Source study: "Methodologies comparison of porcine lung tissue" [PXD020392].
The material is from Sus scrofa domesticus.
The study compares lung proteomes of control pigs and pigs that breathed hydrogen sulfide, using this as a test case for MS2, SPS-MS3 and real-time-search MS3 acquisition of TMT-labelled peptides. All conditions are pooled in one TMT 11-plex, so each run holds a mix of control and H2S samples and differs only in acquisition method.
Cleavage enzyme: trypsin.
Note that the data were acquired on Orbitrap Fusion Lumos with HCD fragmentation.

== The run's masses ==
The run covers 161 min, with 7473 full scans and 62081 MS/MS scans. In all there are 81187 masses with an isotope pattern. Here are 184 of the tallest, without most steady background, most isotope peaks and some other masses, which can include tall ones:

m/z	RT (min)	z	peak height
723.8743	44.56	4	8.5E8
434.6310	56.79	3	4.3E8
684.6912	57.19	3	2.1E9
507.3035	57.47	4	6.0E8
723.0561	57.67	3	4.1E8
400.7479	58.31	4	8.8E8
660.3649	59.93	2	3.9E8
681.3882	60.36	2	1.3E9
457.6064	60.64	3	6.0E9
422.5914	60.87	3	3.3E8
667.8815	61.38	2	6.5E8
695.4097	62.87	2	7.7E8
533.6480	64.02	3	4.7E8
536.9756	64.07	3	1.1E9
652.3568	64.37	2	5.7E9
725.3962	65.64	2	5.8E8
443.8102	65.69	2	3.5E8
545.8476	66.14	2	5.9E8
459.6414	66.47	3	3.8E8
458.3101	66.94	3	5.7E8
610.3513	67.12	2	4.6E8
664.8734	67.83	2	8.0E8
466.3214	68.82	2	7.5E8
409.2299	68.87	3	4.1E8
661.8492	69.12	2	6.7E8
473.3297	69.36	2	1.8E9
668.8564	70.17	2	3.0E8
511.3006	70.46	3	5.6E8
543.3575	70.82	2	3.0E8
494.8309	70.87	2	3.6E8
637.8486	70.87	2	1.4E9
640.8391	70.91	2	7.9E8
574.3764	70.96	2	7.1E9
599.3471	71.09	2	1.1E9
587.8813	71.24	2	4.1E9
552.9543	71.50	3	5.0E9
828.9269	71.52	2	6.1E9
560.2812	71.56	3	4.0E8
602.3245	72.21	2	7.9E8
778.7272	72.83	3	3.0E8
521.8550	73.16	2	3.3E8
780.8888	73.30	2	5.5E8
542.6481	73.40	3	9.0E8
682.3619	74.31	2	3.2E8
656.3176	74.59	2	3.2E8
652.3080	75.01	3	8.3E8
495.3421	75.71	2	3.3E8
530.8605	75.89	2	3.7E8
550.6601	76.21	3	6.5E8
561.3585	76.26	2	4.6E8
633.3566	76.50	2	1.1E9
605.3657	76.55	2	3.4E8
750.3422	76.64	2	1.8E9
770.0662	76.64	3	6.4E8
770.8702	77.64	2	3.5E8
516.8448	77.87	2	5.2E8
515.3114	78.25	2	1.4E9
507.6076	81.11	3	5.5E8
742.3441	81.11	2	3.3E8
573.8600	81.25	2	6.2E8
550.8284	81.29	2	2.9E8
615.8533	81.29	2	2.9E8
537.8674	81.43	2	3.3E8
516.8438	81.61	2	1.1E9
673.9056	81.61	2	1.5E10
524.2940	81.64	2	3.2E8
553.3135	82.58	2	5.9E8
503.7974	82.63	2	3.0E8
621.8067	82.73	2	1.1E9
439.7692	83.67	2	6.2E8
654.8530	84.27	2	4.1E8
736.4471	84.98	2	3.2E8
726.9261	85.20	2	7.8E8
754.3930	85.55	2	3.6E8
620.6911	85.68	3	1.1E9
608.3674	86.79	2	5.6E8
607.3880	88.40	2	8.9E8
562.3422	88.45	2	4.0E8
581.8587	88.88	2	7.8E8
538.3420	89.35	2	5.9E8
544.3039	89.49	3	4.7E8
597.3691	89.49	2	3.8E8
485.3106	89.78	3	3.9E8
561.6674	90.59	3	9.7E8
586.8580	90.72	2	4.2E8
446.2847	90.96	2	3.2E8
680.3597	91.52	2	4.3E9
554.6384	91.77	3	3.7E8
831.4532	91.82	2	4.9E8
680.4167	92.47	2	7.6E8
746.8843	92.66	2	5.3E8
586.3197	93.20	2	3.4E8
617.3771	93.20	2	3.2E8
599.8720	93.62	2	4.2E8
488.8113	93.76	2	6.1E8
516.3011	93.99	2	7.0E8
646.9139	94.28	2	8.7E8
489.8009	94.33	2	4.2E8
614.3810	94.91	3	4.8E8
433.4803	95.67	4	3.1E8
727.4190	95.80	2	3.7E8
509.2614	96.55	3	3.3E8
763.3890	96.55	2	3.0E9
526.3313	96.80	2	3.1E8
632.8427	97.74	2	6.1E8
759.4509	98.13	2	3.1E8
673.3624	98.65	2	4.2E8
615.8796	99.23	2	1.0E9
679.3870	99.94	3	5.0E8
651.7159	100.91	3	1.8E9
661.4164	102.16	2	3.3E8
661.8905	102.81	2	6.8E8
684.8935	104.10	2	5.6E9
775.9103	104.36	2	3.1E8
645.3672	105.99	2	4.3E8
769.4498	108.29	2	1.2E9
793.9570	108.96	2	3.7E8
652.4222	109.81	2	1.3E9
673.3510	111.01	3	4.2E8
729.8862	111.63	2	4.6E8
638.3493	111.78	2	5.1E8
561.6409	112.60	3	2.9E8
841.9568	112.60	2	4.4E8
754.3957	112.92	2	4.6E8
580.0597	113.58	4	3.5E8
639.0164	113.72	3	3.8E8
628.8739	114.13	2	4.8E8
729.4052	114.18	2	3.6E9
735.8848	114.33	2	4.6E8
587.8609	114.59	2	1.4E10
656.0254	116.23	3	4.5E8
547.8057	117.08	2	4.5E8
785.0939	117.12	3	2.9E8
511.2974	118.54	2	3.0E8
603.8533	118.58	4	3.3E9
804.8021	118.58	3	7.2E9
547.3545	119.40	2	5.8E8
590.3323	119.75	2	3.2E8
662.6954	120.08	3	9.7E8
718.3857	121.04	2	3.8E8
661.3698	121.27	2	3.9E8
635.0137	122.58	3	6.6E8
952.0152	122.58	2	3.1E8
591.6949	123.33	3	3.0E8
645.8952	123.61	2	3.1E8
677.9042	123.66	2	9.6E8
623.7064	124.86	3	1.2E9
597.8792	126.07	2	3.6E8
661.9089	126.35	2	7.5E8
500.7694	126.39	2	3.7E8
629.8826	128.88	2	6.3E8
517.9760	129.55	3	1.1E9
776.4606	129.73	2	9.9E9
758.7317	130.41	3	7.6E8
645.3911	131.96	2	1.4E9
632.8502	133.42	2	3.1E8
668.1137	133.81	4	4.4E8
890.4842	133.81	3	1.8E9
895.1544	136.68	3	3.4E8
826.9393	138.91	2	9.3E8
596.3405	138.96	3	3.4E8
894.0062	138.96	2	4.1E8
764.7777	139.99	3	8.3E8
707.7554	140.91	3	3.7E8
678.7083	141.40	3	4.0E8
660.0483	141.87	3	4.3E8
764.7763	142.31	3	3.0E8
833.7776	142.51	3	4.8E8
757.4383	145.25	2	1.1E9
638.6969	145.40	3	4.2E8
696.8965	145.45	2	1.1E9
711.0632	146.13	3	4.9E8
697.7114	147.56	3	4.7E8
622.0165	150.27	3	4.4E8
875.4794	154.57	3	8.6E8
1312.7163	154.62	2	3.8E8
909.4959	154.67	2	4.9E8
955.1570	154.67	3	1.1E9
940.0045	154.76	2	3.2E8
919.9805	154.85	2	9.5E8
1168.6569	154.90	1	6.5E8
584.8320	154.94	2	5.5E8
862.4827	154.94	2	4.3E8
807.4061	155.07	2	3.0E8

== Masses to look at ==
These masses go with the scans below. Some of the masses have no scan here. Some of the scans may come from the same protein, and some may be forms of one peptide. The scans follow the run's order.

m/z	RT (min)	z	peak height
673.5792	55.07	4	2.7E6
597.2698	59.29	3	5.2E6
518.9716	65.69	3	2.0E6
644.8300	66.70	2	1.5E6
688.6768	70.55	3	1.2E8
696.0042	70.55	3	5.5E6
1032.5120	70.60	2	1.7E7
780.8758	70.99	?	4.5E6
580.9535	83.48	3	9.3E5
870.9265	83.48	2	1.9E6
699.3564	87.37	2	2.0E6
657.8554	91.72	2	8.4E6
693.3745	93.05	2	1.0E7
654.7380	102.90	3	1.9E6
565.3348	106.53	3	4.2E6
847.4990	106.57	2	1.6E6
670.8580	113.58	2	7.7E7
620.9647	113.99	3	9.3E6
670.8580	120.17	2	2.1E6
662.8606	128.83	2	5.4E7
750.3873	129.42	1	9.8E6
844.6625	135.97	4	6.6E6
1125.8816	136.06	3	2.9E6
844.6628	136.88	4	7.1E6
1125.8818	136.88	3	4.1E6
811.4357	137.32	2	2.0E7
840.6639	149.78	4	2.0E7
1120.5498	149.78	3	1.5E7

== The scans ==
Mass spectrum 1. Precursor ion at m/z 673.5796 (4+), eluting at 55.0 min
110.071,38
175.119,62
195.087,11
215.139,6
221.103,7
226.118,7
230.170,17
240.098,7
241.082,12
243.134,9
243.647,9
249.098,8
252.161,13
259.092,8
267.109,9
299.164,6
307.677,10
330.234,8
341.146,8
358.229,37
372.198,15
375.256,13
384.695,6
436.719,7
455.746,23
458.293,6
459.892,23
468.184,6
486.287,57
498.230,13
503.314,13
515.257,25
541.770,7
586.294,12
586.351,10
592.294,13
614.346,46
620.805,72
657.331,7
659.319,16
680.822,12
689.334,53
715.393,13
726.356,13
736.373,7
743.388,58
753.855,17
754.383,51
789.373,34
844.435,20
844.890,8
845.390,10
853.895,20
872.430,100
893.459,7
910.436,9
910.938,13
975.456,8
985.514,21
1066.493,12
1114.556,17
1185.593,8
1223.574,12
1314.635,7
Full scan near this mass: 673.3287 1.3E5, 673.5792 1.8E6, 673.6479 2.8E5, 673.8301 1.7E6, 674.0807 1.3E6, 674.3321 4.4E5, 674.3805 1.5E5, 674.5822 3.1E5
Likeliest peptide: [TMT6plex]-QQQEELEAEHGTGDRPAAPQDR 99%
Source protein: Bystin (A0A8D1X0T8)
Labelled peaks: [(872.43, "b5+"), (620.81, "y12++"), (175.12, "y1+"), (743.39, "b4+"), (486.29, "b2+"), (689.33, "y13++"), (754.38, "y7+"), (614.35, "b3+"), (110.07, "imm H"), (358.23, "b1+"), (789.37, "y15++"), (515.26, "y4+"), (455.75, "y8++"), (459.89, "y13+++"), (985.51, "b6+"), (853.90, "y16++"), (844.44, "a5+"), (753.86, "y14++"), (230.17, "tag ion"), (1114.56, "b7+"), (910.94, "y17++ iso1"), (715.39, "a4+"), (726.36, "b10++"), (592.29, "y11++"), (498.23, "y4-NH3+"), (680.82, "y13-NH3++"), (586.29, "y5+"), (1223.57, "y12-NH3+"), (241.08, "int(EE-H2O)"), (195.09, "int(HG)"), (586.35, "a3+"), (845.39, "y16-NH3++"), (243.13, "int(EL)"), (910.44, "y17++"), (267.11, "int(EH)"), (341.15, "int(PQD)"), (1185.59, "b8+"), (844.89, "y16-H2O++"), (249.10, "int(EH-H2O)"), (259.09, "int(EE)"), (330.23, "a1+"), (1314.64, "b9+"), (226.12, "int(PQ)"), (541.77, "y10++"), (657.33, "y6+"), (736.37, "y7-H2O+"), (893.46, "y8-NH3+"), (215.14, "int(EL-CO)"), (458.29, "a2+")]

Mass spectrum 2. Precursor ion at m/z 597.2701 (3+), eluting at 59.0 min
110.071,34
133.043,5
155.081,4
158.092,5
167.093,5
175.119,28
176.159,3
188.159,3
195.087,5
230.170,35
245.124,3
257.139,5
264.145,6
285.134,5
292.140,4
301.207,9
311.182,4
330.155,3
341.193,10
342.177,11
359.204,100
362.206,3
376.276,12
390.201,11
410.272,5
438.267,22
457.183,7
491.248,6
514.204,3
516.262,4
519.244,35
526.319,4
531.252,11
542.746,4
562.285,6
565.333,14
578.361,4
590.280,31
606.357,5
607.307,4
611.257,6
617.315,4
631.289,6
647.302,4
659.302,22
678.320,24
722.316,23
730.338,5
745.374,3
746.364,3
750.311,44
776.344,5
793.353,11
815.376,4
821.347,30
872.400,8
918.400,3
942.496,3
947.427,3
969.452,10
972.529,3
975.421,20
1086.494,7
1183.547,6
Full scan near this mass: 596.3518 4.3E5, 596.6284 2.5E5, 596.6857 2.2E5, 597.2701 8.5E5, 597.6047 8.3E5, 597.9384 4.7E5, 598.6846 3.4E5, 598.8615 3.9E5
Likeliest peptide: [TMT6plex]-C[Carbamidomethyl]EAC[Carbamidomethyl]APGHFGDPSR 99%
Source protein: Laminin subunit beta 2 (A0A8D1VWC1)
Labelled peaks: [(359.20, "y3+"), (750.31, "b4+"), (230.17, "tag ion"), (519.24, "b2+"), (110.07, "imm H"), (590.28, "b3+"), (821.35, "b5+"), (175.12, "y1+"), (678.32, "y6+"), (722.32, "a4+"), (975.42, "b7+"), (342.18, "y3-NH3+"), (531.25, "y5+"), (793.35, "a5+"), (390.20, "b1+"), (969.45, "y9+"), (341.19, "y3-H2O+"), (872.40, "y8+"), (457.18, "int(HFGD)"), (611.26, "int(PGHFGD)"), (491.25, "a2+"), (562.29, "a3+"), (285.13, "int(HF)"), (133.04, "imm C(cam)"), (158.09, "y1-NH3+"), (195.09, "int(GH)"), (167.09, "int(GH-CO)"), (257.14, "int(HF-CO)"), (292.14, "int(PGH)"), (815.38, "y7+"), (155.08, "int(PG)"), (918.40, "b6+"), (245.12, "y2-NH3+"), (362.21, "a1+"), (947.43, "a7+")]

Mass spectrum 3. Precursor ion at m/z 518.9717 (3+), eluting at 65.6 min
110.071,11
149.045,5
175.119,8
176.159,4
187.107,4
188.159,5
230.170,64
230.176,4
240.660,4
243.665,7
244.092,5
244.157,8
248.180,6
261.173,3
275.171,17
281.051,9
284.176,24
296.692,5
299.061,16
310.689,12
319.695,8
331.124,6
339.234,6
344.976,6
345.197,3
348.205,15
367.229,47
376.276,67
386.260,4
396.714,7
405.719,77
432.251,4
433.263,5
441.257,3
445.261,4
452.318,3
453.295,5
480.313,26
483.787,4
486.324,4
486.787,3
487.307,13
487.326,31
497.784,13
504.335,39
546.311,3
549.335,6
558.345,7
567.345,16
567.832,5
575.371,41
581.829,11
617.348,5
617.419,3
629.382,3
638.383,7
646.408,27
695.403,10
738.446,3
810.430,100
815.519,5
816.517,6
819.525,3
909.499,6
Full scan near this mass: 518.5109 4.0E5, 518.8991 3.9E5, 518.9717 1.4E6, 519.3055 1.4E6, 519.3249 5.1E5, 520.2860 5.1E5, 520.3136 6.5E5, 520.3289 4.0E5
Likeliest peptide: [TMT6plex]-HLSAGDVAAQK[TMT6plex] 99%
Source protein: Polypeptide N-acetylgalactosaminyltransferase (GALNT10, A0A4X1TW52)
Labelled peaks: [(810.43, "b6+"), (405.72, "b6++"), (376.28, "y1+"), (230.17, "tag ion"), (367.23, "b1+"), (575.37, "y3+"), (504.34, "y2+"), (646.41, "y4+"), (480.31, "b2+"), (284.18, "b3++"), (275.17, "b3-H2O++"), (567.35, "b3+"), (348.21, "b5++"), (487.31, "y2-NH3+"), (310.69, "b4-H2O++"), (110.07, "imm H"), (695.40, "b5+"), (244.16, "y2-NH3++"), (319.70, "b4++"), (558.35, "y3-NH3+"), (638.38, "b4+"), (396.71, "b6-H2O++"), (339.23, "a1+"), (909.50, "b7+"), (549.34, "b3-H2O+"), (331.12, "int(SAGD)"), (244.09, "int(AGD)"), (240.66, "b2++"), (486.32, "y2-H2O+"), (629.38, "y4-NH3+"), (452.32, "a2+")]

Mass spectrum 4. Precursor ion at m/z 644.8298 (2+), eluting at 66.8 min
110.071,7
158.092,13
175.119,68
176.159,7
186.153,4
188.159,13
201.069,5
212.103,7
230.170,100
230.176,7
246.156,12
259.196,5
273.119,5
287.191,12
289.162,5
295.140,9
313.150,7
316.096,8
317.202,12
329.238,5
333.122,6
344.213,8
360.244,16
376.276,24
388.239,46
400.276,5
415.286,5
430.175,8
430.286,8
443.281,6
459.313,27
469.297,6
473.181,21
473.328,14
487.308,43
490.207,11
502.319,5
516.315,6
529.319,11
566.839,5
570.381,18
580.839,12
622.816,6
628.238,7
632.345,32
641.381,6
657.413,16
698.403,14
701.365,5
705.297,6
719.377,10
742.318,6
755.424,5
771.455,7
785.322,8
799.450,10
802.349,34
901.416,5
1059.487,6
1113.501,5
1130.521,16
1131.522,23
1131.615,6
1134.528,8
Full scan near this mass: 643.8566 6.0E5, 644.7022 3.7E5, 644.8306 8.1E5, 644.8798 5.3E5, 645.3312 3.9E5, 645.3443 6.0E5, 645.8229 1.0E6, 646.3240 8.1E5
Likeliest peptide: [TMT6plex]-GTVPGGTPCDR 99%
Source protein: Laminin subunit beta 2 (A0A8D1VWC1)
Labelled peaks: [(230.17, "tag ion"), (175.12, "y1+"), (388.24, "b2+"), (487.31, "b3+"), (802.35, "y8+"), (459.31, "a3+"), (473.18, "y4-NH3+"), (360.24, "a2+"), (698.40, "b6+"), (158.09, "y1-NH3+"), (287.19, "b1+"), (490.21, "y4+"), (799.45, "b7+"), (316.10, "int(PCD)"), (785.32, "y8-NH3+"), (771.46, "a7+"), (212.10, "int(PGG)"), (313.15, "int(PGGT)"), (641.38, "b5+"), (705.30, "y7+"), (469.30, "b3-H2O+"), (259.20, "a1+"), (273.12, "y2-NH3+"), (201.07, "int(PC)"), (901.42, "y9+")]

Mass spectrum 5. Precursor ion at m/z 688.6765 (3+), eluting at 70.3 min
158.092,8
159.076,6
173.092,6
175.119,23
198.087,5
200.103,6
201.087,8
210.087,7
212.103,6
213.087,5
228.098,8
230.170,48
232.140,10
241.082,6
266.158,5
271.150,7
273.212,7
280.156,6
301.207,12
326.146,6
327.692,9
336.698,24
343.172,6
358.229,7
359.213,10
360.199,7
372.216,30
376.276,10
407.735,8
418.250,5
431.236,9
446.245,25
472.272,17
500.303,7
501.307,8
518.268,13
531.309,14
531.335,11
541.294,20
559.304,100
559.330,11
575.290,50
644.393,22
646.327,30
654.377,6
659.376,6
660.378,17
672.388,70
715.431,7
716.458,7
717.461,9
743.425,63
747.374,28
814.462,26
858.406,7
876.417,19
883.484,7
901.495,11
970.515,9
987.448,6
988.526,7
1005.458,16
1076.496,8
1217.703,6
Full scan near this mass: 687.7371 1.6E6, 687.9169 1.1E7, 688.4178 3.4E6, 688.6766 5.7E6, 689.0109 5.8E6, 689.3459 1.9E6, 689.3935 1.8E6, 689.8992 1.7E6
Likeliest peptide: [TMT6plex]-AGNSLAASSAEETAGSAQGR 99%
Source protein: Laminin subunit beta 2 (A0A8D1VWC1)
Labelled peaks: [(559.30, "b4+"), (672.39, "b5+"), (743.43, "b6+"), (575.29, "y6+"), (230.17, "tag ion"), (646.33, "y7+"), (747.37, "y8+"), (814.46, "b7+"), (175.12, "y1+"), (644.39, "a5+"), (541.29, "b4-H2O+"), (876.42, "y9+"), (472.27, "b3+"), (1005.46, "y10+"), (531.31, "a4+"), (518.27, "y5+"), (301.21, "b1+"), (901.50, "b8+"), (232.14, "y2+"), (970.52, "b9-H2O+"), (431.24, "y4+"), (1076.50, "y11+"), (201.09, "int(AE)"), (158.09, "y1-NH3+"), (858.41, "y9-H2O+"), (883.48, "b8-H2O+"), (358.23, "b2+"), (988.53, "b9+"), (273.21, "a1+"), (715.43, "a6+"), (360.20, "y3+"), (987.45, "y10-H2O+"), (173.09, "int(TA)"), (654.38, "b5-H2O+"), (159.08, "int(AS)"), (200.10, "int(AQ)"), (343.17, "y3-NH3+")]

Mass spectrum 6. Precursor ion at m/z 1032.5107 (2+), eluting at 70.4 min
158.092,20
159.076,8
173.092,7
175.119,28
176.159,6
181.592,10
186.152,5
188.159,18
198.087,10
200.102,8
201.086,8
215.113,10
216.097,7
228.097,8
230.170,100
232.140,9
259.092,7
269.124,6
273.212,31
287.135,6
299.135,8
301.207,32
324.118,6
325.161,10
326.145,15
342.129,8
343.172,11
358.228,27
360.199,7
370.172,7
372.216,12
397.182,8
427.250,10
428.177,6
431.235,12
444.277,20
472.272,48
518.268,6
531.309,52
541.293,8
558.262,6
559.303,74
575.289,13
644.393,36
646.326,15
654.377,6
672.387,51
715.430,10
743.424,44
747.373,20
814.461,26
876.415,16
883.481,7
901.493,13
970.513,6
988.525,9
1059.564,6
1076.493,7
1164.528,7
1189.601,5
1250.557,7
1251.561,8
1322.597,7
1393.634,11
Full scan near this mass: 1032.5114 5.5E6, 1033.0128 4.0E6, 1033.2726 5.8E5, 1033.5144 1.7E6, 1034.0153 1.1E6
The same neutral mass as scan 5, at another charge and at about the same time. Recurring here: scan 5's y3+, y4+, y5+, y6+, y7+, y8+, y9+ and y11+.
Likeliest peptide: [TMT6plex]-AGNSLAASSAEETAGSAQGR 99%
Source protein: Laminin subunit beta 2 (A0A8D1VWC1)
Labelled peaks: [(230.17, "tag ion"), (559.30, "b4+"), (531.31, "a4+"), (672.39, "b5+"), (472.27, "b3+"), (743.42, "b6+"), (644.39, "a5+"), (301.21, "b1+"), (273.21, "a1+"), (175.12, "y1+"), (358.23, "b2+"), (814.46, "b7+"), (747.37, "y8+"), (444.28, "a3+"), (158.09, "y1-NH3+"), (876.42, "y9+"), (646.33, "y7+"), (901.49, "b8+"), (575.29, "y6+"), (431.24, "y4+"), (343.17, "y3-NH3+"), (715.43, "a6+"), (198.09, "int(AGS-H2O)"), (215.11, "y2-NH3+"), (232.14, "y2+"), (988.53, "b9+"), (200.10, "int(AQ)"), (541.29, "b4-H2O+"), (201.09, "int(AE)"), (159.08, "int(AS)"), (1251.56, "y13+ iso1"), (360.20, "y3+"), (173.09, "int(TA)"), (883.48, "b8-H2O+"), (259.09, "int(EE)"), (1076.49, "y11+"), (216.10, "int(AGS)"), (1250.56, "y13+"), (654.38, "b5-H2O+"), (518.27, "y5+"), (970.51, "b9-H2O+"), (1059.56, "b10+"), (269.12, "int(SAQ-H2O)"), (558.26, "y6-NH3+"), (287.14, "int(SAQ)")]

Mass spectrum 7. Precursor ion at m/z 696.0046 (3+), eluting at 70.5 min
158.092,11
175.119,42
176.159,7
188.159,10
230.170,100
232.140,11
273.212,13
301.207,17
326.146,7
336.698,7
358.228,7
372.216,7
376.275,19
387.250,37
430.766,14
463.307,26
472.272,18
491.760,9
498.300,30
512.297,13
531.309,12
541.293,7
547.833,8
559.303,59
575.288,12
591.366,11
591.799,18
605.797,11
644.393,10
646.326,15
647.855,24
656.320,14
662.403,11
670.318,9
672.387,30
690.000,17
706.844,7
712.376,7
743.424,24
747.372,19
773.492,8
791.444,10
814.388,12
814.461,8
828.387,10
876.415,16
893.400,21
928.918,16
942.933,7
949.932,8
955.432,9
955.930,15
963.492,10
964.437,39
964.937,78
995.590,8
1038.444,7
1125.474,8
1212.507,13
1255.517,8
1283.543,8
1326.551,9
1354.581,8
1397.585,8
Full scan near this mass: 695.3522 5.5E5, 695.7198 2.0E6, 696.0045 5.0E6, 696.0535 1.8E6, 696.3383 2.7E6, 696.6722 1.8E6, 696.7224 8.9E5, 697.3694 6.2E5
Relative to scan 5, this peptide measures about 21.98 Da heavier. Recurring here: scan 5's b6+, b7+, y1+, y2+, y6+, y7+, y8+ and y9+.
Likeliest peptide: [TMT6plex]-AGNSLAASSAEETAGSAQGR with a sodium ion in place of a proton (+21.982 Da); the site is not settled 90%
Source protein: Laminin subunit beta 2 (A0A8D1VWC1)
Labelled peaks: [(230.17, "tag ion"), (559.30, "b4+"), (175.12, "y1+"), (672.39, "b5+"), (743.42, "b6+"), (893.40, "y19++"), (747.37, "y8+"), (472.27, "b3+"), (301.21, "b1+"), (690.00, "p-H2O+++"), (876.42, "y9+"), (646.33, "y7+"), (273.21, "a1+"), (575.29, "y6+"), (531.31, "a4+"), (232.14, "y2+"), (158.09, "y1-NH3+"), (644.39, "a5+"), (1326.55, "y14-NH3+"), (1397.59, "y15-NH3+"), (814.46, "b7+"), (1255.52, "y13-NH3+"), (541.29, "b4-H2O+"), (358.23, "b2+")]

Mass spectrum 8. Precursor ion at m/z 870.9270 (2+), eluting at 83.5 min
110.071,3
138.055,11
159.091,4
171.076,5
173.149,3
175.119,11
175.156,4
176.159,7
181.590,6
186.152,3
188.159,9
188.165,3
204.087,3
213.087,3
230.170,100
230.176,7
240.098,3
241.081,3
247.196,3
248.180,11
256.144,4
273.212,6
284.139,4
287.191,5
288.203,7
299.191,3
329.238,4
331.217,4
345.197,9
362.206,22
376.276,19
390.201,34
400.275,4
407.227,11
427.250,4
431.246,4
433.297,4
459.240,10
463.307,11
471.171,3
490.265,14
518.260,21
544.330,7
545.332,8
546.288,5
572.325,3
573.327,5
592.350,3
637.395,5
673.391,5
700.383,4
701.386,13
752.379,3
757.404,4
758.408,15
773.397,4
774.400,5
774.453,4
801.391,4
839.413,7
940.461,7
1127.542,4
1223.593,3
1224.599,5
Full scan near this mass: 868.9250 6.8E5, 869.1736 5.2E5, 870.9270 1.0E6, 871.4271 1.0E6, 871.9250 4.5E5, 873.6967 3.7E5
Likeliest peptide: [TMT6plex]-C[Carbamidomethyl]QPWTSC[Carbamidomethyl]ESK[TMT6plex] 99%
Source protein: Tumor necrosis factor receptor superfamily member 5 (CD40, Q8SQ34)
Labelled peaks: [(230.17, "tag ion"), (390.20, "b1+"), (362.21, "a1+"), (518.26, "b2+"), (376.28, "y1+"), (490.27, "a2+"), (463.31, "y2+"), (839.41, "y5+"), (940.46, "y6+"), (801.39, "b4+"), (159.09, "imm W"), (773.40, "a4+"), (752.38, "y4+"), (1223.59, "y8+"), (592.35, "y3+")]

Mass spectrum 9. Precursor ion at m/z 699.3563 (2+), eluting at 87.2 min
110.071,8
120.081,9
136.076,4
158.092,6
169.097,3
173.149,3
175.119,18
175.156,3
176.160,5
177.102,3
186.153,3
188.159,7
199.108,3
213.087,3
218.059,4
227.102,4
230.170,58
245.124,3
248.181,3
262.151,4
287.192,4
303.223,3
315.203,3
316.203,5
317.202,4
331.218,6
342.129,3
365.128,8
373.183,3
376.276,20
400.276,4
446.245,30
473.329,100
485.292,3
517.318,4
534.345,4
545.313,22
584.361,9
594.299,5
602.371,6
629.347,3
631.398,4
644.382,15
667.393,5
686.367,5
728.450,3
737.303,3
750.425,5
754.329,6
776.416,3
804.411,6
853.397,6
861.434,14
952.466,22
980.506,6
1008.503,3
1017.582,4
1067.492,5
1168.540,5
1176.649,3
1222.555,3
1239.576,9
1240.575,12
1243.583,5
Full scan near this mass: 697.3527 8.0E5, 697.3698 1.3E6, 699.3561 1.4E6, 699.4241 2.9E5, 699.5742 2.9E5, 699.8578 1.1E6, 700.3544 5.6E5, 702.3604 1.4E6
Likeliest peptide: [TMT6plex]-TDVVC[Carbamidomethyl]GFQSR 99%
Source protein: Tumor necrosis factor receptor superfamily member 5 (CD40, Q8SQ34)
Labelled peaks: [(230.17, "tag ion"), (446.25, "b2+"), (545.31, "b3+"), (952.47, "y8+"), (175.12, "y1+"), (644.38, "b4+"), (861.43, "b6+"), (120.08, "imm F"), (365.13, "int(C[Carbamidomethyl]GF)"), (980.51, "a7+"), (158.09, "y1-NH3+"), (331.22, "b1+"), (804.41, "b5+"), (853.40, "y7+"), (754.33, "y6+"), (1067.49, "y9+"), (594.30, "y5+"), (517.32, "a3+"), (262.15, "y2+"), (776.42, "a5+"), (373.18, "y3-NH3+"), (303.22, "a1+"), (737.30, "y6-NH3+"), (1008.50, "b7+"), (245.12, "y2-NH3+")]

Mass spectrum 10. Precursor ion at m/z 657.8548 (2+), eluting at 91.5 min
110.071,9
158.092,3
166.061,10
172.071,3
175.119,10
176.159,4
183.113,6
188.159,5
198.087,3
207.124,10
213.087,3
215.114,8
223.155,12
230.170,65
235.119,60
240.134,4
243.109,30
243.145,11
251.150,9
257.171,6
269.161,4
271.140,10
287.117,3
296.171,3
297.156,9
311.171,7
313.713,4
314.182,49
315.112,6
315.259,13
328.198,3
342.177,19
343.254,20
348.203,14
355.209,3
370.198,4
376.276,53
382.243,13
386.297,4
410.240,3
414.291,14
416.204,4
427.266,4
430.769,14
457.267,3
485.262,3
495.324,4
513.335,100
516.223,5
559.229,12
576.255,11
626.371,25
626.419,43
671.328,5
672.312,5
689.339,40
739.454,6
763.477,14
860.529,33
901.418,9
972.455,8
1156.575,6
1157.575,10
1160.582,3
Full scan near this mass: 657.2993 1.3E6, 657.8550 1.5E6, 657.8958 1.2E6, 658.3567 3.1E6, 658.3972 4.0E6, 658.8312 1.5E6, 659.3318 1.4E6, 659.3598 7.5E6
Likeliest peptide: [TMT6plex]-LAPDLPGC[Carbamidomethyl]SR 99%
Source protein: Laminin subunit beta 2 (A0A8D1VWC1)
Labelled peaks: [(230.17, "tag ion"), (689.34, "y6+"), (626.37, "b4+"), (343.25, "b1+"), (414.29, "b2+"), (315.26, "a1+"), (559.23, "y5-NH3+"), (576.26, "y5+"), (175.12, "y1+"), (901.42, "y8+"), (972.46, "y9+"), (739.45, "b5+"), (315.11, "int(PGC[Carbamidomethyl])"), (671.33, "y6-H2O+"), (672.31, "y6-NH3+"), (386.30, "a2+"), (158.09, "y1-NH3+")]

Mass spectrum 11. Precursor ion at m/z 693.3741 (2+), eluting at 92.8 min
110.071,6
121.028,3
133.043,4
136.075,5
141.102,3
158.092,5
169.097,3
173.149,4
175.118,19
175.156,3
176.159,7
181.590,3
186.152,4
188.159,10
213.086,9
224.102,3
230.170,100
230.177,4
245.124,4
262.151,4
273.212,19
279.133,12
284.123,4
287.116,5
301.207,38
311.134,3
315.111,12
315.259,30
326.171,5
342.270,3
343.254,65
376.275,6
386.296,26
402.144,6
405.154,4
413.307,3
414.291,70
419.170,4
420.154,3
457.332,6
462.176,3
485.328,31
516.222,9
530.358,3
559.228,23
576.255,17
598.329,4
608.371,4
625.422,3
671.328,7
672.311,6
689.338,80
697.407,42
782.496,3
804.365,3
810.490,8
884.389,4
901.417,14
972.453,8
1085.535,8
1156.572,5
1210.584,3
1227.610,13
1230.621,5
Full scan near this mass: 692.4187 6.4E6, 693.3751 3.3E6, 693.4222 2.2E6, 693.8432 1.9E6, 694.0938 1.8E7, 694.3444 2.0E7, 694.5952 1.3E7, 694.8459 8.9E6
Compared with scan 10, the neutral mass is about 71.04 Da heavier. The peaks in common include that scan's y1+, y5+, y6+, y8+ and y9+. Moved by the same mass: scan 10's b1+ to 414.29 (b2+ here), b2+ to 485.33 (b3+ here), b4+ to 697.41 (b5+ here), b5+ to 810.49 (b6+ here).
Likeliest peptide: [TMT6plex]-ALAPDLPGC[Carbamidomethyl]SR 99%
Source protein: Laminin subunit beta 2 (A0A8D1VWC1)
Labelled peaks: [(230.17, "tag ion"), (689.34, "y6+"), (414.29, "b2+"), (697.41, "b5+"), (301.21, "b1+"), (485.33, "b3+"), (386.30, "a2+"), (559.23, "y5-NH3+"), (175.12, "y1+"), (273.21, "a1+"), (576.26, "y5+"), (901.42, "y8+"), (315.11, "int(PGC[Carbamidomethyl])"), (213.09, "int(PD)"), (1085.54, "y10+"), (810.49, "b6+"), (972.45, "y9+"), (671.33, "y6-H2O+"), (672.31, "y6-NH3+"), (402.14, "int(PGC[Carbamidomethyl]S)"), (457.33, "a3+"), (326.17, "int(PDL)"), (158.09, "y1-NH3+"), (884.39, "y8-NH3+"), (262.15, "y2+"), (284.12, "int(APD)"), (405.15, "y3-NH3+"), (133.04, "imm C(cam)"), (245.12, "y2-NH3+"), (169.10, "int(AP)"), (141.10, "int(AP-CO)"), (462.18, "y4-NH3+"), (804.37, "y7+"), (782.50, "a6+")]

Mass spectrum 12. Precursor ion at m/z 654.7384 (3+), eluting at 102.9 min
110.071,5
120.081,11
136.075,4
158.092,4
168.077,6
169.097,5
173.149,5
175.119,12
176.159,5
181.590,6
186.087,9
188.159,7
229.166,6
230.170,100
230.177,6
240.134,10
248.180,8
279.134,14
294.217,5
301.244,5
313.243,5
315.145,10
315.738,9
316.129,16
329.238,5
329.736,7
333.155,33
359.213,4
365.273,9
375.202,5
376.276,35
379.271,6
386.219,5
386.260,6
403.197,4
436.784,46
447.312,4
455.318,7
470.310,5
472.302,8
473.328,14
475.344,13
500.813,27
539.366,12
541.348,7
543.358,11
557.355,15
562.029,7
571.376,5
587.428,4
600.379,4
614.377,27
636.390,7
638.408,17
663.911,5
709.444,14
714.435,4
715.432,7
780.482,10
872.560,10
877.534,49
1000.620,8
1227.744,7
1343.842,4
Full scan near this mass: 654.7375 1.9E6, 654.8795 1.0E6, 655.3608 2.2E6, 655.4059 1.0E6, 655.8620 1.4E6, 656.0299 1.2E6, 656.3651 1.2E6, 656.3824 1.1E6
Likeliest peptide: [TMT6plex]-K[TMT6plex]AVDAGLNVK[TMT6plex]PY 99%
Source protein: Cytoplasmic aconitate hydratase (ACO1, A0A0B8RTY4)
Labelled peaks: [(230.17, "tag ion"), (436.78, "b4++"), (614.38, "b8++"), (500.81, "b6++"), (557.36, "b7++"), (279.13, "y2+"), (872.56, "b4+"), (1000.62, "b6+"), (472.30, "b5++"), (636.39, "y3+"), (329.74, "b2++"), (1227.74, "b8+"), (379.27, "b3++"), (571.38, "int(NVK[TMT6plex])"), (294.22, "b1++"), (663.91, "b9++"), (587.43, "b1+"), (136.08, "imm Y")]

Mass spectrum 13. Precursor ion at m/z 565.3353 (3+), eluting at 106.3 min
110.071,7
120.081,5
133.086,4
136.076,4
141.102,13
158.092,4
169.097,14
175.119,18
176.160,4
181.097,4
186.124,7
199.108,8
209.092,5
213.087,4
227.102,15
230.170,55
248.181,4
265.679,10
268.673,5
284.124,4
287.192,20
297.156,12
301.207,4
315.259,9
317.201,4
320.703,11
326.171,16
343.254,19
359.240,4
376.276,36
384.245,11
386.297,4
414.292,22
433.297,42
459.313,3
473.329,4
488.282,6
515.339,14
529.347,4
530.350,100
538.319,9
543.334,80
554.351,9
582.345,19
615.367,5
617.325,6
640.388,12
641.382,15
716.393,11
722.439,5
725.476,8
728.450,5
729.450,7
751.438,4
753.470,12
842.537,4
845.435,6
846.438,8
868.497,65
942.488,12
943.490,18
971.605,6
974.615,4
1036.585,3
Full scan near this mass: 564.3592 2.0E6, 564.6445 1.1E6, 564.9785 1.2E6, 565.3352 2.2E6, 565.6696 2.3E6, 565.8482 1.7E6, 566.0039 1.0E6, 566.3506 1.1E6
Likeliest peptide: [TMT6plex]-LAEPLDPAQPGK[TMT6plex] 99%
Source protein: Cytoplasmic aconitate hydratase (ACO1, A0A0B8RTY4)
Labelled peaks: [(530.35, "y3+"), (543.33, "b3+"), (868.50, "b6+"), (230.17, "tag ion"), (433.30, "y2+"), (376.28, "y1+"), (414.29, "b2+"), (343.25, "b1+"), (326.17, "int(PLD)"), (641.38, "y4-NH3+"), (227.10, "int(EP)"), (515.34, "a3+"), (169.10, "int(PA)"), (141.10, "int(PA-CO)"), (640.39, "b4+"), (297.16, "int(PAQ)"), (753.47, "b5+"), (265.68, "y3++"), (315.26, "a1+"), (199.11, "int(EP-CO)"), (725.48, "a5+"), (729.45, "y5+"), (209.09, "int(EP-H2O)"), (386.30, "a2+"), (284.12, "int(DPA)"), (213.09, "int(DP)"), (1036.59, "b8+")]

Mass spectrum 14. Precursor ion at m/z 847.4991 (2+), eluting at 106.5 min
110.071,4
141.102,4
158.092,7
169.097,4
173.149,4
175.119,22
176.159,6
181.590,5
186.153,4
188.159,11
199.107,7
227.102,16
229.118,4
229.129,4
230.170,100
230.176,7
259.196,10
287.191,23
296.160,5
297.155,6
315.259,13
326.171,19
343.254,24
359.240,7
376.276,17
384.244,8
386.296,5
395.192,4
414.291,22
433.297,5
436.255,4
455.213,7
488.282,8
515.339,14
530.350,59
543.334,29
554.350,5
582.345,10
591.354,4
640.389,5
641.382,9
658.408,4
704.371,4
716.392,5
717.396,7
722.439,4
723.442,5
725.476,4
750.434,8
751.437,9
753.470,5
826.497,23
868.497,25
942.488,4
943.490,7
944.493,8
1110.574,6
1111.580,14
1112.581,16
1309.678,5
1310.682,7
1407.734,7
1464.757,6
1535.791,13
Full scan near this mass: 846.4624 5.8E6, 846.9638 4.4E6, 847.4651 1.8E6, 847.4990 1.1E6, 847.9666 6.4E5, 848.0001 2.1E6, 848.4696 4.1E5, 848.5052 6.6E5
Same neutral mass as scan 13, at another charge and at about the same time. Recurring here: that scan's b2+, b3+, b4+, b5+, b6+, y1+, y2+ and y3+.
Likeliest peptide: [TMT6plex]-LAEPLDPAQPGK[TMT6plex] 99%
Source protein: Cytoplasmic aconitate hydratase (ACO1, A0A0B8RTY4)
Labelled peaks: [(230.17, "tag ion"), (530.35, "y3+"), (543.33, "b3+"), (868.50, "b6+"), (343.25, "b1+"), (826.50, "y6+"), (414.29, "b2+"), (326.17, "int(PLD)"), (376.28, "y1+"), (515.34, "a3+"), (315.26, "a1+"), (641.38, "y4-NH3+"), (455.21, "int(EPLD)"), (297.16, "int(PAQ)"), (640.39, "b4+"), (433.30, "y2+"), (753.47, "b5+"), (386.30, "a2+"), (658.41, "y4+"), (725.48, "a5+")]

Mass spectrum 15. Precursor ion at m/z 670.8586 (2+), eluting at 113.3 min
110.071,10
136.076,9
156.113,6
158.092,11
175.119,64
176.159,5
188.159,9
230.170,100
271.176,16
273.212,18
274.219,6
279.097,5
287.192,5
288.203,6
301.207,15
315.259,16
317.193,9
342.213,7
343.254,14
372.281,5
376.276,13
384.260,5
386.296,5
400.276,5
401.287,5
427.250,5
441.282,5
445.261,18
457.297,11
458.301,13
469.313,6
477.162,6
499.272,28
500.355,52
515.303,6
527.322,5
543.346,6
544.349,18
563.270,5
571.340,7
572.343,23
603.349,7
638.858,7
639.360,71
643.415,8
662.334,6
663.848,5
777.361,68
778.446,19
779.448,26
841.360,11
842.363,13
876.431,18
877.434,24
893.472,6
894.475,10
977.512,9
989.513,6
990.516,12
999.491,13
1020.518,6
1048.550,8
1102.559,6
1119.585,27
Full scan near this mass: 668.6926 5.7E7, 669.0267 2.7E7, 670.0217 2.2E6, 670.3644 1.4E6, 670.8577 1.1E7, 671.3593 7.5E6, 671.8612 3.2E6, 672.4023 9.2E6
Likeliest peptide: [TMT6plex]-AM[Oxidation]DYDVLLR 99%
Source protein: Laminin subunit beta 2 (A0A8D1VWC1)
Labelled peaks: [(230.17, "tag ion"), (777.36, "b5-CH4SO+"), (175.12, "y1+"), (500.36, "y4+"), (499.27, "b3-CH4SO+"), (778.45, "y6+"), (876.43, "b6-CH4SO+"), (273.21, "a1+"), (271.18, "y2-NH3+"), (301.21, "b1+"), (158.09, "y1-NH3+"), (841.36, "b5+"), (136.08, "imm Y"), (638.86, "p-CH4SO++"), (662.33, "b4-CH4SO+"), (893.47, "y7+"), (989.51, "b7-CH4SO+"), (288.20, "y2+"), (563.27, "b3+"), (384.26, "y3-NH3+"), (401.29, "y3+")]

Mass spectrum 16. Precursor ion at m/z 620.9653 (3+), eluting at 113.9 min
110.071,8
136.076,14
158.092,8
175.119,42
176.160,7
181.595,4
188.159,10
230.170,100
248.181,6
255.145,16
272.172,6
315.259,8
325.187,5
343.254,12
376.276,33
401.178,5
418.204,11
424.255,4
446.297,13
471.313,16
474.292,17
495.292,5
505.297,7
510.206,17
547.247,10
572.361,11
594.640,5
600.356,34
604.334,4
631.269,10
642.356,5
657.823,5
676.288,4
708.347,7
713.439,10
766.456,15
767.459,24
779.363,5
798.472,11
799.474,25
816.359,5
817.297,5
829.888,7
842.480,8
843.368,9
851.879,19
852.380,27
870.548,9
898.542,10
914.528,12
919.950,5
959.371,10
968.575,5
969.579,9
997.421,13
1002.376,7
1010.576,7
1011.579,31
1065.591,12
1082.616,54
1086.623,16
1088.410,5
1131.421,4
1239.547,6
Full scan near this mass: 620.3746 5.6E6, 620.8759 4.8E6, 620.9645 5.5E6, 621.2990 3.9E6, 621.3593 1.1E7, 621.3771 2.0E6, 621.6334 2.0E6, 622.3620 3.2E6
Likeliest peptide: [TMT6plex]-LQELEGTYEENER + a sodium ion in place of a proton (+21.982 Da) (site open) 90%
Source protein: Laminin subunit beta 2 (A0A8D1VWC1)
Labelled peaks: [(230.17, "tag ion"), (175.12, "y1+"), (600.36, "b3+"), (510.21, "y8++"), (471.31, "b2+"), (136.08, "imm Y"), (343.25, "b1+"), (418.20, "y3+"), (572.36, "a3+"), (547.25, "y4+"), (713.44, "b4+"), (631.27, "y10++"), (842.48, "b5+"), (315.26, "a1+"), (158.09, "y1-NH3+"), (1002.38, "y8-NH3+"), (401.18, "y3-NH3+"), (1131.42, "y9-NH3+")]

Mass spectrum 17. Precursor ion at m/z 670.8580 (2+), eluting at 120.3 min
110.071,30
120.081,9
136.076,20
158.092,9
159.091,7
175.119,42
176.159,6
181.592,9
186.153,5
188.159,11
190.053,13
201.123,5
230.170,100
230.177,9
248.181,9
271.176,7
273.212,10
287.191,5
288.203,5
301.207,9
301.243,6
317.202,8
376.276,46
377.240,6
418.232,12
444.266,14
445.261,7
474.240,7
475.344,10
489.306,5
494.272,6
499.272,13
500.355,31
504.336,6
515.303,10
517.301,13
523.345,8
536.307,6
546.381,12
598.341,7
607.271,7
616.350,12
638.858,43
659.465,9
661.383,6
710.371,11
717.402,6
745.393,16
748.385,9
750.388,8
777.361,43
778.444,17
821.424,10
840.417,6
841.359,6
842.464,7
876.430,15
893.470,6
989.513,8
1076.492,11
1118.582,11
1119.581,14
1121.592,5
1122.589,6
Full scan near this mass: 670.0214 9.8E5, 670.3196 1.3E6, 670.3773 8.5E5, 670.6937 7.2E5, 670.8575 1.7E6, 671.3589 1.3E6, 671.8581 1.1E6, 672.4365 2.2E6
The same precursor as scan 15, but 7 min later. Recurring here: scan 15's b1+, b5+, y1+, y2+, y4+, y6+ and y7+.
Likeliest peptide: [TMT6plex]-AM[Oxidation]DYDVLLR 99%
Source protein: Laminin subunit beta 2 (A0A8D1VWC1)
Labelled peaks: [(230.17, "tag ion"), (777.36, "b5-CH4SO+"), (638.86, "p-CH4SO++"), (175.12, "y1+"), (500.36, "y4+"), (136.08, "imm Y"), (778.44, "y6+"), (876.43, "b6-CH4SO+"), (499.27, "b3-CH4SO+"), (273.21, "a1+"), (301.21, "b1+"), (158.09, "y1-NH3+"), (989.51, "b7-CH4SO+"), (271.18, "y2-NH3+"), (841.36, "b5+"), (893.47, "y7+"), (288.20, "y2+")]

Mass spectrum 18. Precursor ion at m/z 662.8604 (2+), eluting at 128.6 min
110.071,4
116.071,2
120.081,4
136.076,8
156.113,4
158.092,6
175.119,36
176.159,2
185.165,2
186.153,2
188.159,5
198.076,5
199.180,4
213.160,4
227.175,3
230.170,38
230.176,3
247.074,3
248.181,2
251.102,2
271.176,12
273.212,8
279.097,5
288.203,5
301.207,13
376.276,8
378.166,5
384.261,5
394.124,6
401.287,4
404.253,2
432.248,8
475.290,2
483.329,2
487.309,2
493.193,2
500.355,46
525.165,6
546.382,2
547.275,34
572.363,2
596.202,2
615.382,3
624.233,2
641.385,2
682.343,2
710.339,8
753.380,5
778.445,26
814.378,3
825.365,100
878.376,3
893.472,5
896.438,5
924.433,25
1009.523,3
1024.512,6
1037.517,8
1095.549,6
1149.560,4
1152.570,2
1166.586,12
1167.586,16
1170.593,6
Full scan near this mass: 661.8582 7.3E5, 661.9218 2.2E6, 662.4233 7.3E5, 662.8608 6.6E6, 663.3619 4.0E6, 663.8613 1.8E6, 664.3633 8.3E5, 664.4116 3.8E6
Against scan 17, this peptide measures about 16.00 Da lighter. Shared peaks include that scan's b1+, y1+, y2+, y4+, y6+ and y7+. Moved by the same mass: scan 17's b5+ to 825.37.
Likeliest peptide: [TMT6plex]-AMDYDVLLR 99%
Source protein: Laminin subunit beta 2 (A0A8D1VWC1)
Labelled peaks: [(825.37, "b5+"), (500.36, "y4+"), (230.17, "tag ion"), (175.12, "y1+"), (547.28, "b3+"), (778.45, "y6+"), (924.43, "b6+"), (301.21, "b1+"), (271.18, "y2-NH3+"), (710.34, "b4+"), (136.08, "imm Y"), (273.21, "a1+"), (1037.52, "b7+"), (432.25, "b2+"), (158.09, "y1-NH3+"), (394.12, "int(DYD)"), (525.17, "int(MDYD)"), (1024.51, "y8+"), (378.17, "int(YDV)"), (288.20, "y2+"), (896.44, "a6+"), (384.26, "y3-NH3+"), (893.47, "y7+"), (279.10, "int(DY)"), (199.18, "int(LL-CO)"), (401.29, "y3+"), (213.16, "int(VL)"), (615.38, "y5+"), (247.07, "int(MD)"), (1009.52, "a7+"), (227.18, "int(LL)"), (185.17, "int(VL-CO)"), (493.19, "int(DYDV)"), (483.33, "y4-NH3+"), (251.10, "int(DY-CO)"), (404.25, "a2+"), (682.34, "a4+")]

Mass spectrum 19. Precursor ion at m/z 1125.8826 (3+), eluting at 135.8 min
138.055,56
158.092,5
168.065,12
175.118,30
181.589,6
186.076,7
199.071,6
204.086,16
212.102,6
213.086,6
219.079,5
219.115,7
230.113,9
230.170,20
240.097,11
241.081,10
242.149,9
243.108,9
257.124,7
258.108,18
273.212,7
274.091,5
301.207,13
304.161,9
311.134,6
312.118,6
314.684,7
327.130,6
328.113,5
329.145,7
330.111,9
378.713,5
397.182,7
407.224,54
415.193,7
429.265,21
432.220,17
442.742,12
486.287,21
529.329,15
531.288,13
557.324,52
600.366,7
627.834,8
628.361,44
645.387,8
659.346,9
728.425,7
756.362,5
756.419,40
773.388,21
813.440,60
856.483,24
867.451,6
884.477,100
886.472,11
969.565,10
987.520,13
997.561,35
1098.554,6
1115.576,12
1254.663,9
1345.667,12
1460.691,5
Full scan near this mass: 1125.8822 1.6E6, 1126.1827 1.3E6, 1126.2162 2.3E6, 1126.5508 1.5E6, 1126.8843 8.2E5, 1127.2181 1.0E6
Likeliest peptide: [TMT6plex]-AQGAAQGAIQEAM[Oxidation]VDTQDTEQTLNQVQER 99%
Source protein: Laminin subunit beta 2 (A0A8D1VWC1)
Labelled peaks: [(884.48, "b8+"), (813.44, "b7+"), (557.32, "b4+"), (628.36, "b5+"), (756.42, "b6+"), (997.56, "b9+"), (175.12, "y1+"), (856.48, "a8+"), (486.29, "b3+"), (773.39, "y6+"), (429.27, "b2+"), (230.17, "tag ion"), (258.11, "int(QE)"), (432.22, "y3+"), (529.33, "a4+"), (531.29, "y4+"), (301.21, "b1+"), (987.52, "y8+"), (1345.67, "y11+"), (1115.58, "y9+"), (886.47, "y7+"), (240.10, "int(QE-H2O)"), (969.57, "a9+"), (659.35, "y5+"), (1254.66, "b11+"), (242.15, "int(IQ)"), (304.16, "y2+"), (230.11, "int(TQ)"), (243.11, "int(NQ)"), (600.37, "a5+"), (728.43, "a6+"), (273.21, "a1+"), (257.12, "int(QGA)"), (329.15, "int(QEA)"), (415.19, "y3-NH3+"), (212.10, "int(TQ-H2O)"), (1098.55, "y9-NH3+"), (867.45, "b8-NH3+"), (311.13, "int(QEA-H2O)"), (219.08, "int(AM[Oxidation])"), (158.09, "y1-NH3+"), (756.36, "y6-NH3+"), (1460.69, "y12+")]

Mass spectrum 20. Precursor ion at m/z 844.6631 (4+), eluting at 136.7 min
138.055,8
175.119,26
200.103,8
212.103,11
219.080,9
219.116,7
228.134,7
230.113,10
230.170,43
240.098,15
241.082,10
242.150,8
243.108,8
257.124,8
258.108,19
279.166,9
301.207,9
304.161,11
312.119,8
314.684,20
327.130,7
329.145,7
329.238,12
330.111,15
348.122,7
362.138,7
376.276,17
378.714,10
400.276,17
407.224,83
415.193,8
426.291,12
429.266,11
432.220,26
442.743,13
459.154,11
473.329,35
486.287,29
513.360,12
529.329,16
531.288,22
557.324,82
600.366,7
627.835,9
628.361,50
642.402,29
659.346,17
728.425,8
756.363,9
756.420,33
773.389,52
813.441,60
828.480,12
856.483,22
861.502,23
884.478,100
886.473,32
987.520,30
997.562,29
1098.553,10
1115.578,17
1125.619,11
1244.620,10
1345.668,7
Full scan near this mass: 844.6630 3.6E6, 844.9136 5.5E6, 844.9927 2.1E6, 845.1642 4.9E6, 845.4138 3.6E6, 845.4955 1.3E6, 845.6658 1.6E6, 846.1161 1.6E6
The same neutral mass as scan 19, in a different charge state. Recurring here: scan 19's y3+, y4+, y5+, y6+, y7+, y8+, y9+ and y11+.
Likeliest peptide: [TMT6plex]-AQGAAQGAIQEAM[Oxidation]VDTQDTEQTLNQVQER 99%
Source protein: Laminin subunit beta 2 (A0A8D1VWC1)
Labelled peaks: [(884.48, "b8+"), (557.32, "b4+"), (813.44, "b7+"), (773.39, "y6+"), (628.36, "b5+"), (230.17, "tag ion"), (756.42, "b6+"), (886.47, "y7+"), (987.52, "y8+"), (997.56, "b9+"), (486.29, "b3+"), (175.12, "y1+"), (432.22, "y3+"), (531.29, "y4+"), (856.48, "a8+"), (258.11, "int(QE)"), (1115.58, "y9+"), (659.35, "y5+"), (529.33, "a4+"), (330.11, "int(EAM[Oxidation]-H2O)"), (240.10, "int(QE-H2O)"), (429.27, "b2+"), (304.16, "y2+"), (1125.62, "b10+"), (212.10, "int(TQ-H2O)"), (230.11, "int(TQ)"), (1098.55, "y9-NH3+"), (1244.62, "y10+"), (756.36, "y6-NH3+"), (219.08, "int(AM[Oxidation])"), (301.21, "b1+"), (728.43, "a6+"), (243.11, "int(NQ)"), (200.10, "int(AQ)"), (415.19, "y3-NH3+"), (242.15, "int(IQ)"), (257.12, "int(QGA)"), (600.37, "a5+"), (329.15, "int(QEA)"), (348.12, "int(EAM[Oxidation])"), (228.13, "int(LN)"), (362.14, "int(M[Oxidation]VD)"), (1345.67, "y11+")]

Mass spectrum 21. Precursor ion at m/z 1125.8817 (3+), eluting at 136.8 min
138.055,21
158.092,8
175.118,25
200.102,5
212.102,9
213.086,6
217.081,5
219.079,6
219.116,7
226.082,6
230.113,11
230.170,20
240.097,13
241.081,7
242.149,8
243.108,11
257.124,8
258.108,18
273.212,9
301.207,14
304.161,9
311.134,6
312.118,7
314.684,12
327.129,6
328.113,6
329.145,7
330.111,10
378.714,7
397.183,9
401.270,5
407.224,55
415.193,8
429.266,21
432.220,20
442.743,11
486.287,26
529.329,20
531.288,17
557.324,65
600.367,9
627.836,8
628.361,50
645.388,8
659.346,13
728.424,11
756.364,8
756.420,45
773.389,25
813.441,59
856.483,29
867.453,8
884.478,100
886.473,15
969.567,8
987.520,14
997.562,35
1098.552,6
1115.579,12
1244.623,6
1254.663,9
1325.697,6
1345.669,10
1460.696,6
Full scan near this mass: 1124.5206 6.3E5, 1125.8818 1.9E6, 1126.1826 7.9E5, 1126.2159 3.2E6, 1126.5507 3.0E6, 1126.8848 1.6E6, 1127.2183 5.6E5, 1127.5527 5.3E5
Same neutral mass as scan 20, in a different charge state and at about the same time. Shared peaks include that scan's y4+, y5+, y6+, y7+, y8+, y9+, y10+ and y11+.
Likeliest peptide: [TMT6plex]-AQGAAQGAIQEAM[Oxidation]VDTQDTEQTLNQVQER 99%
Source protein: Laminin subunit beta 2 (A0A8D1VWC1)
Labelled peaks: [(884.48, "b8+"), (557.32, "b4+"), (813.44, "b7+"), (628.36, "b5+"), (756.42, "b6+"), (997.56, "b9+"), (856.48, "a8+"), (486.29, "b3+"), (175.12, "y1+"), (773.39, "y6+"), (429.27, "b2+"), (230.17, "tag ion"), (432.22, "y3+"), (529.33, "a4+"), (258.11, "int(QE)"), (531.29, "y4+"), (886.47, "y7+"), (987.52, "y8+"), (301.21, "b1+"), (659.35, "y5+"), (240.10, "int(QE-H2O)"), (1115.58, "y9+"), (728.42, "a6+"), (230.11, "int(TQ)"), (243.11, "int(NQ)"), (1345.67, "y11+"), (600.37, "a5+"), (304.16, "y2+"), (212.10, "int(TQ-H2O)"), (273.21, "a1+"), (1254.66, "b11+"), (257.12, "int(QGA)"), (242.15, "int(IQ)"), (158.09, "y1-NH3+"), (415.19, "y3-NH3+"), (969.57, "a9+"), (756.36, "y6-NH3+"), (867.45, "b8-NH3+"), (329.15, "int(QEA)"), (219.08, "int(AM[Oxidation])"), (311.13, "int(QEA-H2O)"), (1325.70, "b12+"), (1244.62, "y10+"), (1098.55, "y9-NH3+"), (1460.70, "y12+"), (217.08, "int(DT)"), (401.27, "a2+"), (200.10, "int(AQ)")]

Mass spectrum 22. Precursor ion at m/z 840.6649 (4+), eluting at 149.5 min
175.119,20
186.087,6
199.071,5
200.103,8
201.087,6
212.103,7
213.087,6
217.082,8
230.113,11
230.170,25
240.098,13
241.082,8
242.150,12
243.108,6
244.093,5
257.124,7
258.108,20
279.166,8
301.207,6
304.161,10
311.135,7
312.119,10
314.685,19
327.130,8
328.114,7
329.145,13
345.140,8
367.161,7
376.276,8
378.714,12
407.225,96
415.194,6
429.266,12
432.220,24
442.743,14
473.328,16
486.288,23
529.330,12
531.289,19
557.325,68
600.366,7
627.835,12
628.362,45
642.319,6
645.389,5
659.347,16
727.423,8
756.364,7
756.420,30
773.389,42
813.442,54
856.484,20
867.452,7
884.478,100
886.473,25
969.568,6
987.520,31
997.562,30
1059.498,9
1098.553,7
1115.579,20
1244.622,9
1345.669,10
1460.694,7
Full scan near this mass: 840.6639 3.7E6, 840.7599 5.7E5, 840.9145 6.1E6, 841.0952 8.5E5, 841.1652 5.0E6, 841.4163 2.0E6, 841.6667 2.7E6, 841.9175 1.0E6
Compared with scan 21, the neutral mass is about 15.99 Da lighter. Shared peaks include that scan's y5+, y6+, y7+, y8+, y9+, y10+, y11+ and y12+.
Likeliest peptide: [TMT6plex]-AQGAAQGAIQEAMVDTQDTEQTLNQVQER 99%
Source protein: Laminin subunit beta 2 (A0A8D1VWC1)
Labelled peaks: [(884.48, "b8+"), (557.33, "b4+"), (813.44, "b7+"), (628.36, "b5+"), (773.39, "y6+"), (987.52, "y8+"), (756.42, "b6+"), (997.56, "b9+"), (230.17, "tag ion"), (886.47, "y7+"), (432.22, "y3+"), (486.29, "b3+"), (258.11, "int(QE)"), (856.48, "a8+"), (1115.58, "y9+"), (175.12, "y1+"), (531.29, "y4+"), (659.35, "y5+"), (329.15, "int(QEA)"), (240.10, "int(QE-H2O)"), (529.33, "a4+"), (429.27, "b2+"), (242.15, "int(IQ)"), (230.11, "int(TQ)"), (1345.67, "y11+"), (304.16, "y2+"), (1244.62, "y10+"), (327.13, "int(DTQ-H2O)"), (345.14, "int(DTQ)"), (200.10, "int(AQ)"), (217.08, "int(DT)"), (1098.55, "y9-NH3+"), (257.12, "int(QGA)"), (212.10, "int(TQ-H2O)"), (600.37, "a5+"), (756.36, "y6-NH3+"), (867.45, "b8-NH3+"), (1460.69, "y12+"), (311.14, "int(QEA-H2O)"), (243.11, "int(NQ)"), (186.09, "int(QG)"), (415.19, "y3-NH3+"), (642.32, "y5-NH3+"), (301.21, "b1+"), (201.09, "int(EA)"), (969.57, "a9+"), (199.07, "int(DT-H2O)"), (244.09, "int(QD)")]

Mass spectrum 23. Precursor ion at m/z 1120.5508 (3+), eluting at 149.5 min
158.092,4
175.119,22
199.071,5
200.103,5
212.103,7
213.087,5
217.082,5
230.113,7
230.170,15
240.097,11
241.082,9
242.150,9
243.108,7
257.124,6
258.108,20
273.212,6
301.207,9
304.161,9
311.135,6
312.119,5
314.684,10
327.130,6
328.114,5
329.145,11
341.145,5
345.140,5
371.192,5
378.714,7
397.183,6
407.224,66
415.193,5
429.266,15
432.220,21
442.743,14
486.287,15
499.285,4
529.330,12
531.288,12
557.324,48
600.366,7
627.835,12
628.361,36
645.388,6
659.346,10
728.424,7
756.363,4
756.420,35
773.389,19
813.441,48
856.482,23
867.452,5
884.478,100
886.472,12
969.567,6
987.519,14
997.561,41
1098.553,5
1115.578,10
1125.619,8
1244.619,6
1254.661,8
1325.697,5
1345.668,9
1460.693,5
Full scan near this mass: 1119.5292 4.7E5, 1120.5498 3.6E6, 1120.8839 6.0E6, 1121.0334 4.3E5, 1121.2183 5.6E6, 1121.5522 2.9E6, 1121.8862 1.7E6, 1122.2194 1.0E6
Same neutral mass as scan 22, in a different charge state and at about the same time. Shared peaks include that scan's y5+, y6+, y7+, y8+, y9+, y10+, y11+ and y12+.
Likeliest peptide: [TMT6plex]-AQGAAQGAIQEAMVDTQDTEQTLNQVQER 99%
Source protein: Laminin subunit beta 2 (A0A8D1VWC1)
Labelled peaks: [(884.48, "b8+"), (813.44, "b7+"), (557.32, "b4+"), (997.56, "b9+"), (628.36, "b5+"), (756.42, "b6+"), (856.48, "a8+"), (175.12, "y1+"), (432.22, "y3+"), (258.11, "int(QE)"), (773.39, "y6+"), (230.17, "tag ion"), (429.27, "b2+"), (486.29, "b3+"), (987.52, "y8+"), (531.29, "y4+"), (529.33, "a4+"), (886.47, "y7+"), (329.15, "int(QEA)"), (240.10, "int(QE-H2O)"), (1115.58, "y9+"), (659.35, "y5+"), (1345.67, "y11+"), (301.21, "b1+"), (242.15, "int(IQ)"), (304.16, "y2+"), (1125.62, "b10+"), (1254.66, "b11+"), (728.42, "a6+"), (230.11, "int(TQ)"), (600.37, "a5+"), (212.10, "int(TQ-H2O)"), (243.11, "int(NQ)"), (327.13, "int(DTQ-H2O)"), (1244.62, "y10+"), (311.14, "int(QEA-H2O)"), (969.57, "a9+"), (257.12, "int(QGA)"), (273.21, "a1+"), (1325.70, "b12+"), (217.08, "int(DT)"), (415.19, "y3-NH3+"), (345.14, "int(DTQ)"), (867.45, "b8-NH3+"), (1098.55, "y9-NH3+"), (371.19, "int(IQE)"), (1460.69, "y12+"), (199.07, "int(DT-H2O)"), (200.10, "int(AQ)"), (158.09, "y1-NH3+"), (756.36, "y6-NH3+")]

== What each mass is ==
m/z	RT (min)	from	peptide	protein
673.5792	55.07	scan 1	[TMT6plex]-QQQEELEAEHGTGDRPAAPQDR	Bystin (A0A8D1X0T8)
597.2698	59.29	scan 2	[TMT6plex]-C[Carbamidomethyl]EAC[Carbamidomethyl]APGHFGDPSR	Laminin subunit beta 2 (A0A8D1VWC1)
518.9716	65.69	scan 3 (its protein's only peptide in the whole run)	[TMT6plex]-HLSAGDVAAQK[TMT6plex]	GALNT10 (rests on one peptide)
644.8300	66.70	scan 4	[TMT6plex]-GTVPGGTPCDR	Laminin subunit beta 2 (A0A8D1VWC1)
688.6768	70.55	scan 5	[TMT6plex]-AGNSLAASSAEETAGSAQGR	Laminin subunit beta 2 (A0A8D1VWC1)
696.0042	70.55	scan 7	[TMT6plex]-AGNSLAASSAEETAGSAQGR plus a sodium ion in place of a proton (+21.982 Da), site not determined	Laminin subunit beta 2 (A0A8D1VWC1)
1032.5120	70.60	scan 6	[TMT6plex]-AGNSLAASSAEETAGSAQGR	Laminin subunit beta 2 (A0A8D1VWC1)
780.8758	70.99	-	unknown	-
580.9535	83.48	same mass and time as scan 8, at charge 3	[TMT6plex]-C[Carbamidomethyl]QPWTSC[Carbamidomethyl]ESK[TMT6plex]	CD40
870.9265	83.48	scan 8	[TMT6plex]-C[Carbamidomethyl]QPWTSC[Carbamidomethyl]ESK[TMT6plex]	CD40
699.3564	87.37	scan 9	[TMT6plex]-TDVVC[Carbamidomethyl]GFQSR	CD40
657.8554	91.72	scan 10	[TMT6plex]-LAPDLPGC[Carbamidomethyl]SR	Laminin subunit beta 2 (A0A8D1VWC1)
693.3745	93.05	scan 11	[TMT6plex]-ALAPDLPGC[Carbamidomethyl]SR	Laminin subunit beta 2 (A0A8D1VWC1)
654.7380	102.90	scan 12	[TMT6plex]-K[TMT6plex]AVDAGLNVK[TMT6plex]PY	ACO1
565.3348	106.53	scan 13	[TMT6plex]-LAEPLDPAQPGK[TMT6plex]	ACO1
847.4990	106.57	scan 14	[TMT6plex]-LAEPLDPAQPGK[TMT6plex]	ACO1
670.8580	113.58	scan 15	[TMT6plex]-AM[Oxidation]DYDVLLR	Laminin subunit beta 2 (A0A8D1VWC1)
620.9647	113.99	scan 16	[TMT6plex]-LQELEGTYEENER with a sodium ion in place of a proton (+21.982 Da); the site is not settled	Laminin subunit beta 2 (A0A8D1VWC1)
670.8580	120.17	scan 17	[TMT6plex]-AM[Oxidation]DYDVLLR	Laminin subunit beta 2 (A0A8D1VWC1)
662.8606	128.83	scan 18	[TMT6plex]-AMDYDVLLR	Laminin subunit beta 2 (A0A8D1VWC1)
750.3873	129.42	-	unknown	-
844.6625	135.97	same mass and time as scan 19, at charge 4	[TMT6plex]-AQGAAQGAIQEAM[Oxidation]VDTQDTEQTLNQVQER	Laminin subunit beta 2 (A0A8D1VWC1)
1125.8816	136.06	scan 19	[TMT6plex]-AQGAAQGAIQEAM[Oxidation]VDTQDTEQTLNQVQER	Laminin subunit beta 2 (A0A8D1VWC1)
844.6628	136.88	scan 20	[TMT6plex]-AQGAAQGAIQEAM[Oxidation]VDTQDTEQTLNQVQER	Laminin subunit beta 2 (A0A8D1VWC1)
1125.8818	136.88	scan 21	[TMT6plex]-AQGAAQGAIQEAM[Oxidation]VDTQDTEQTLNQVQER	Laminin subunit beta 2 (A0A8D1VWC1)
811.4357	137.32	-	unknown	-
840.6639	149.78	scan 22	[TMT6plex]-AQGAAQGAIQEAMVDTQDTEQTLNQVQER	Laminin subunit beta 2 (A0A8D1VWC1)
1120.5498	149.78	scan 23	[TMT6plex]-AQGAAQGAIQEAMVDTQDTEQTLNQVQER	Laminin subunit beta 2 (A0A8D1VWC1)

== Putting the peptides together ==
- Scans 2, 4, 5, 6, 7, 10, 11, 15, 16, 17, 18, 19, 20, 21, 22 and 23: 8 peptides of Laminin subunit beta 2 (A0A8D1VWC1). These scans cover residues 117-127, 559-569, 701-709, 1048-1061, 1700-1728, 1758-1777 and 1835-1847 of its 1881 residues.
- Scans 8 and 9: 2 peptides of Tumor necrosis factor receptor superfamily member 5 (CD40, Q8SQ34). These scans cover residues 161-170 and 182-191 of its 278 residues.
- Scans 12, 13 and 14: 2 peptides of Cytoplasmic aconitate hydratase (ACO1, A0A0B8RTY4). These scans cover residues 8-19 and 455-466 of its 889 residues.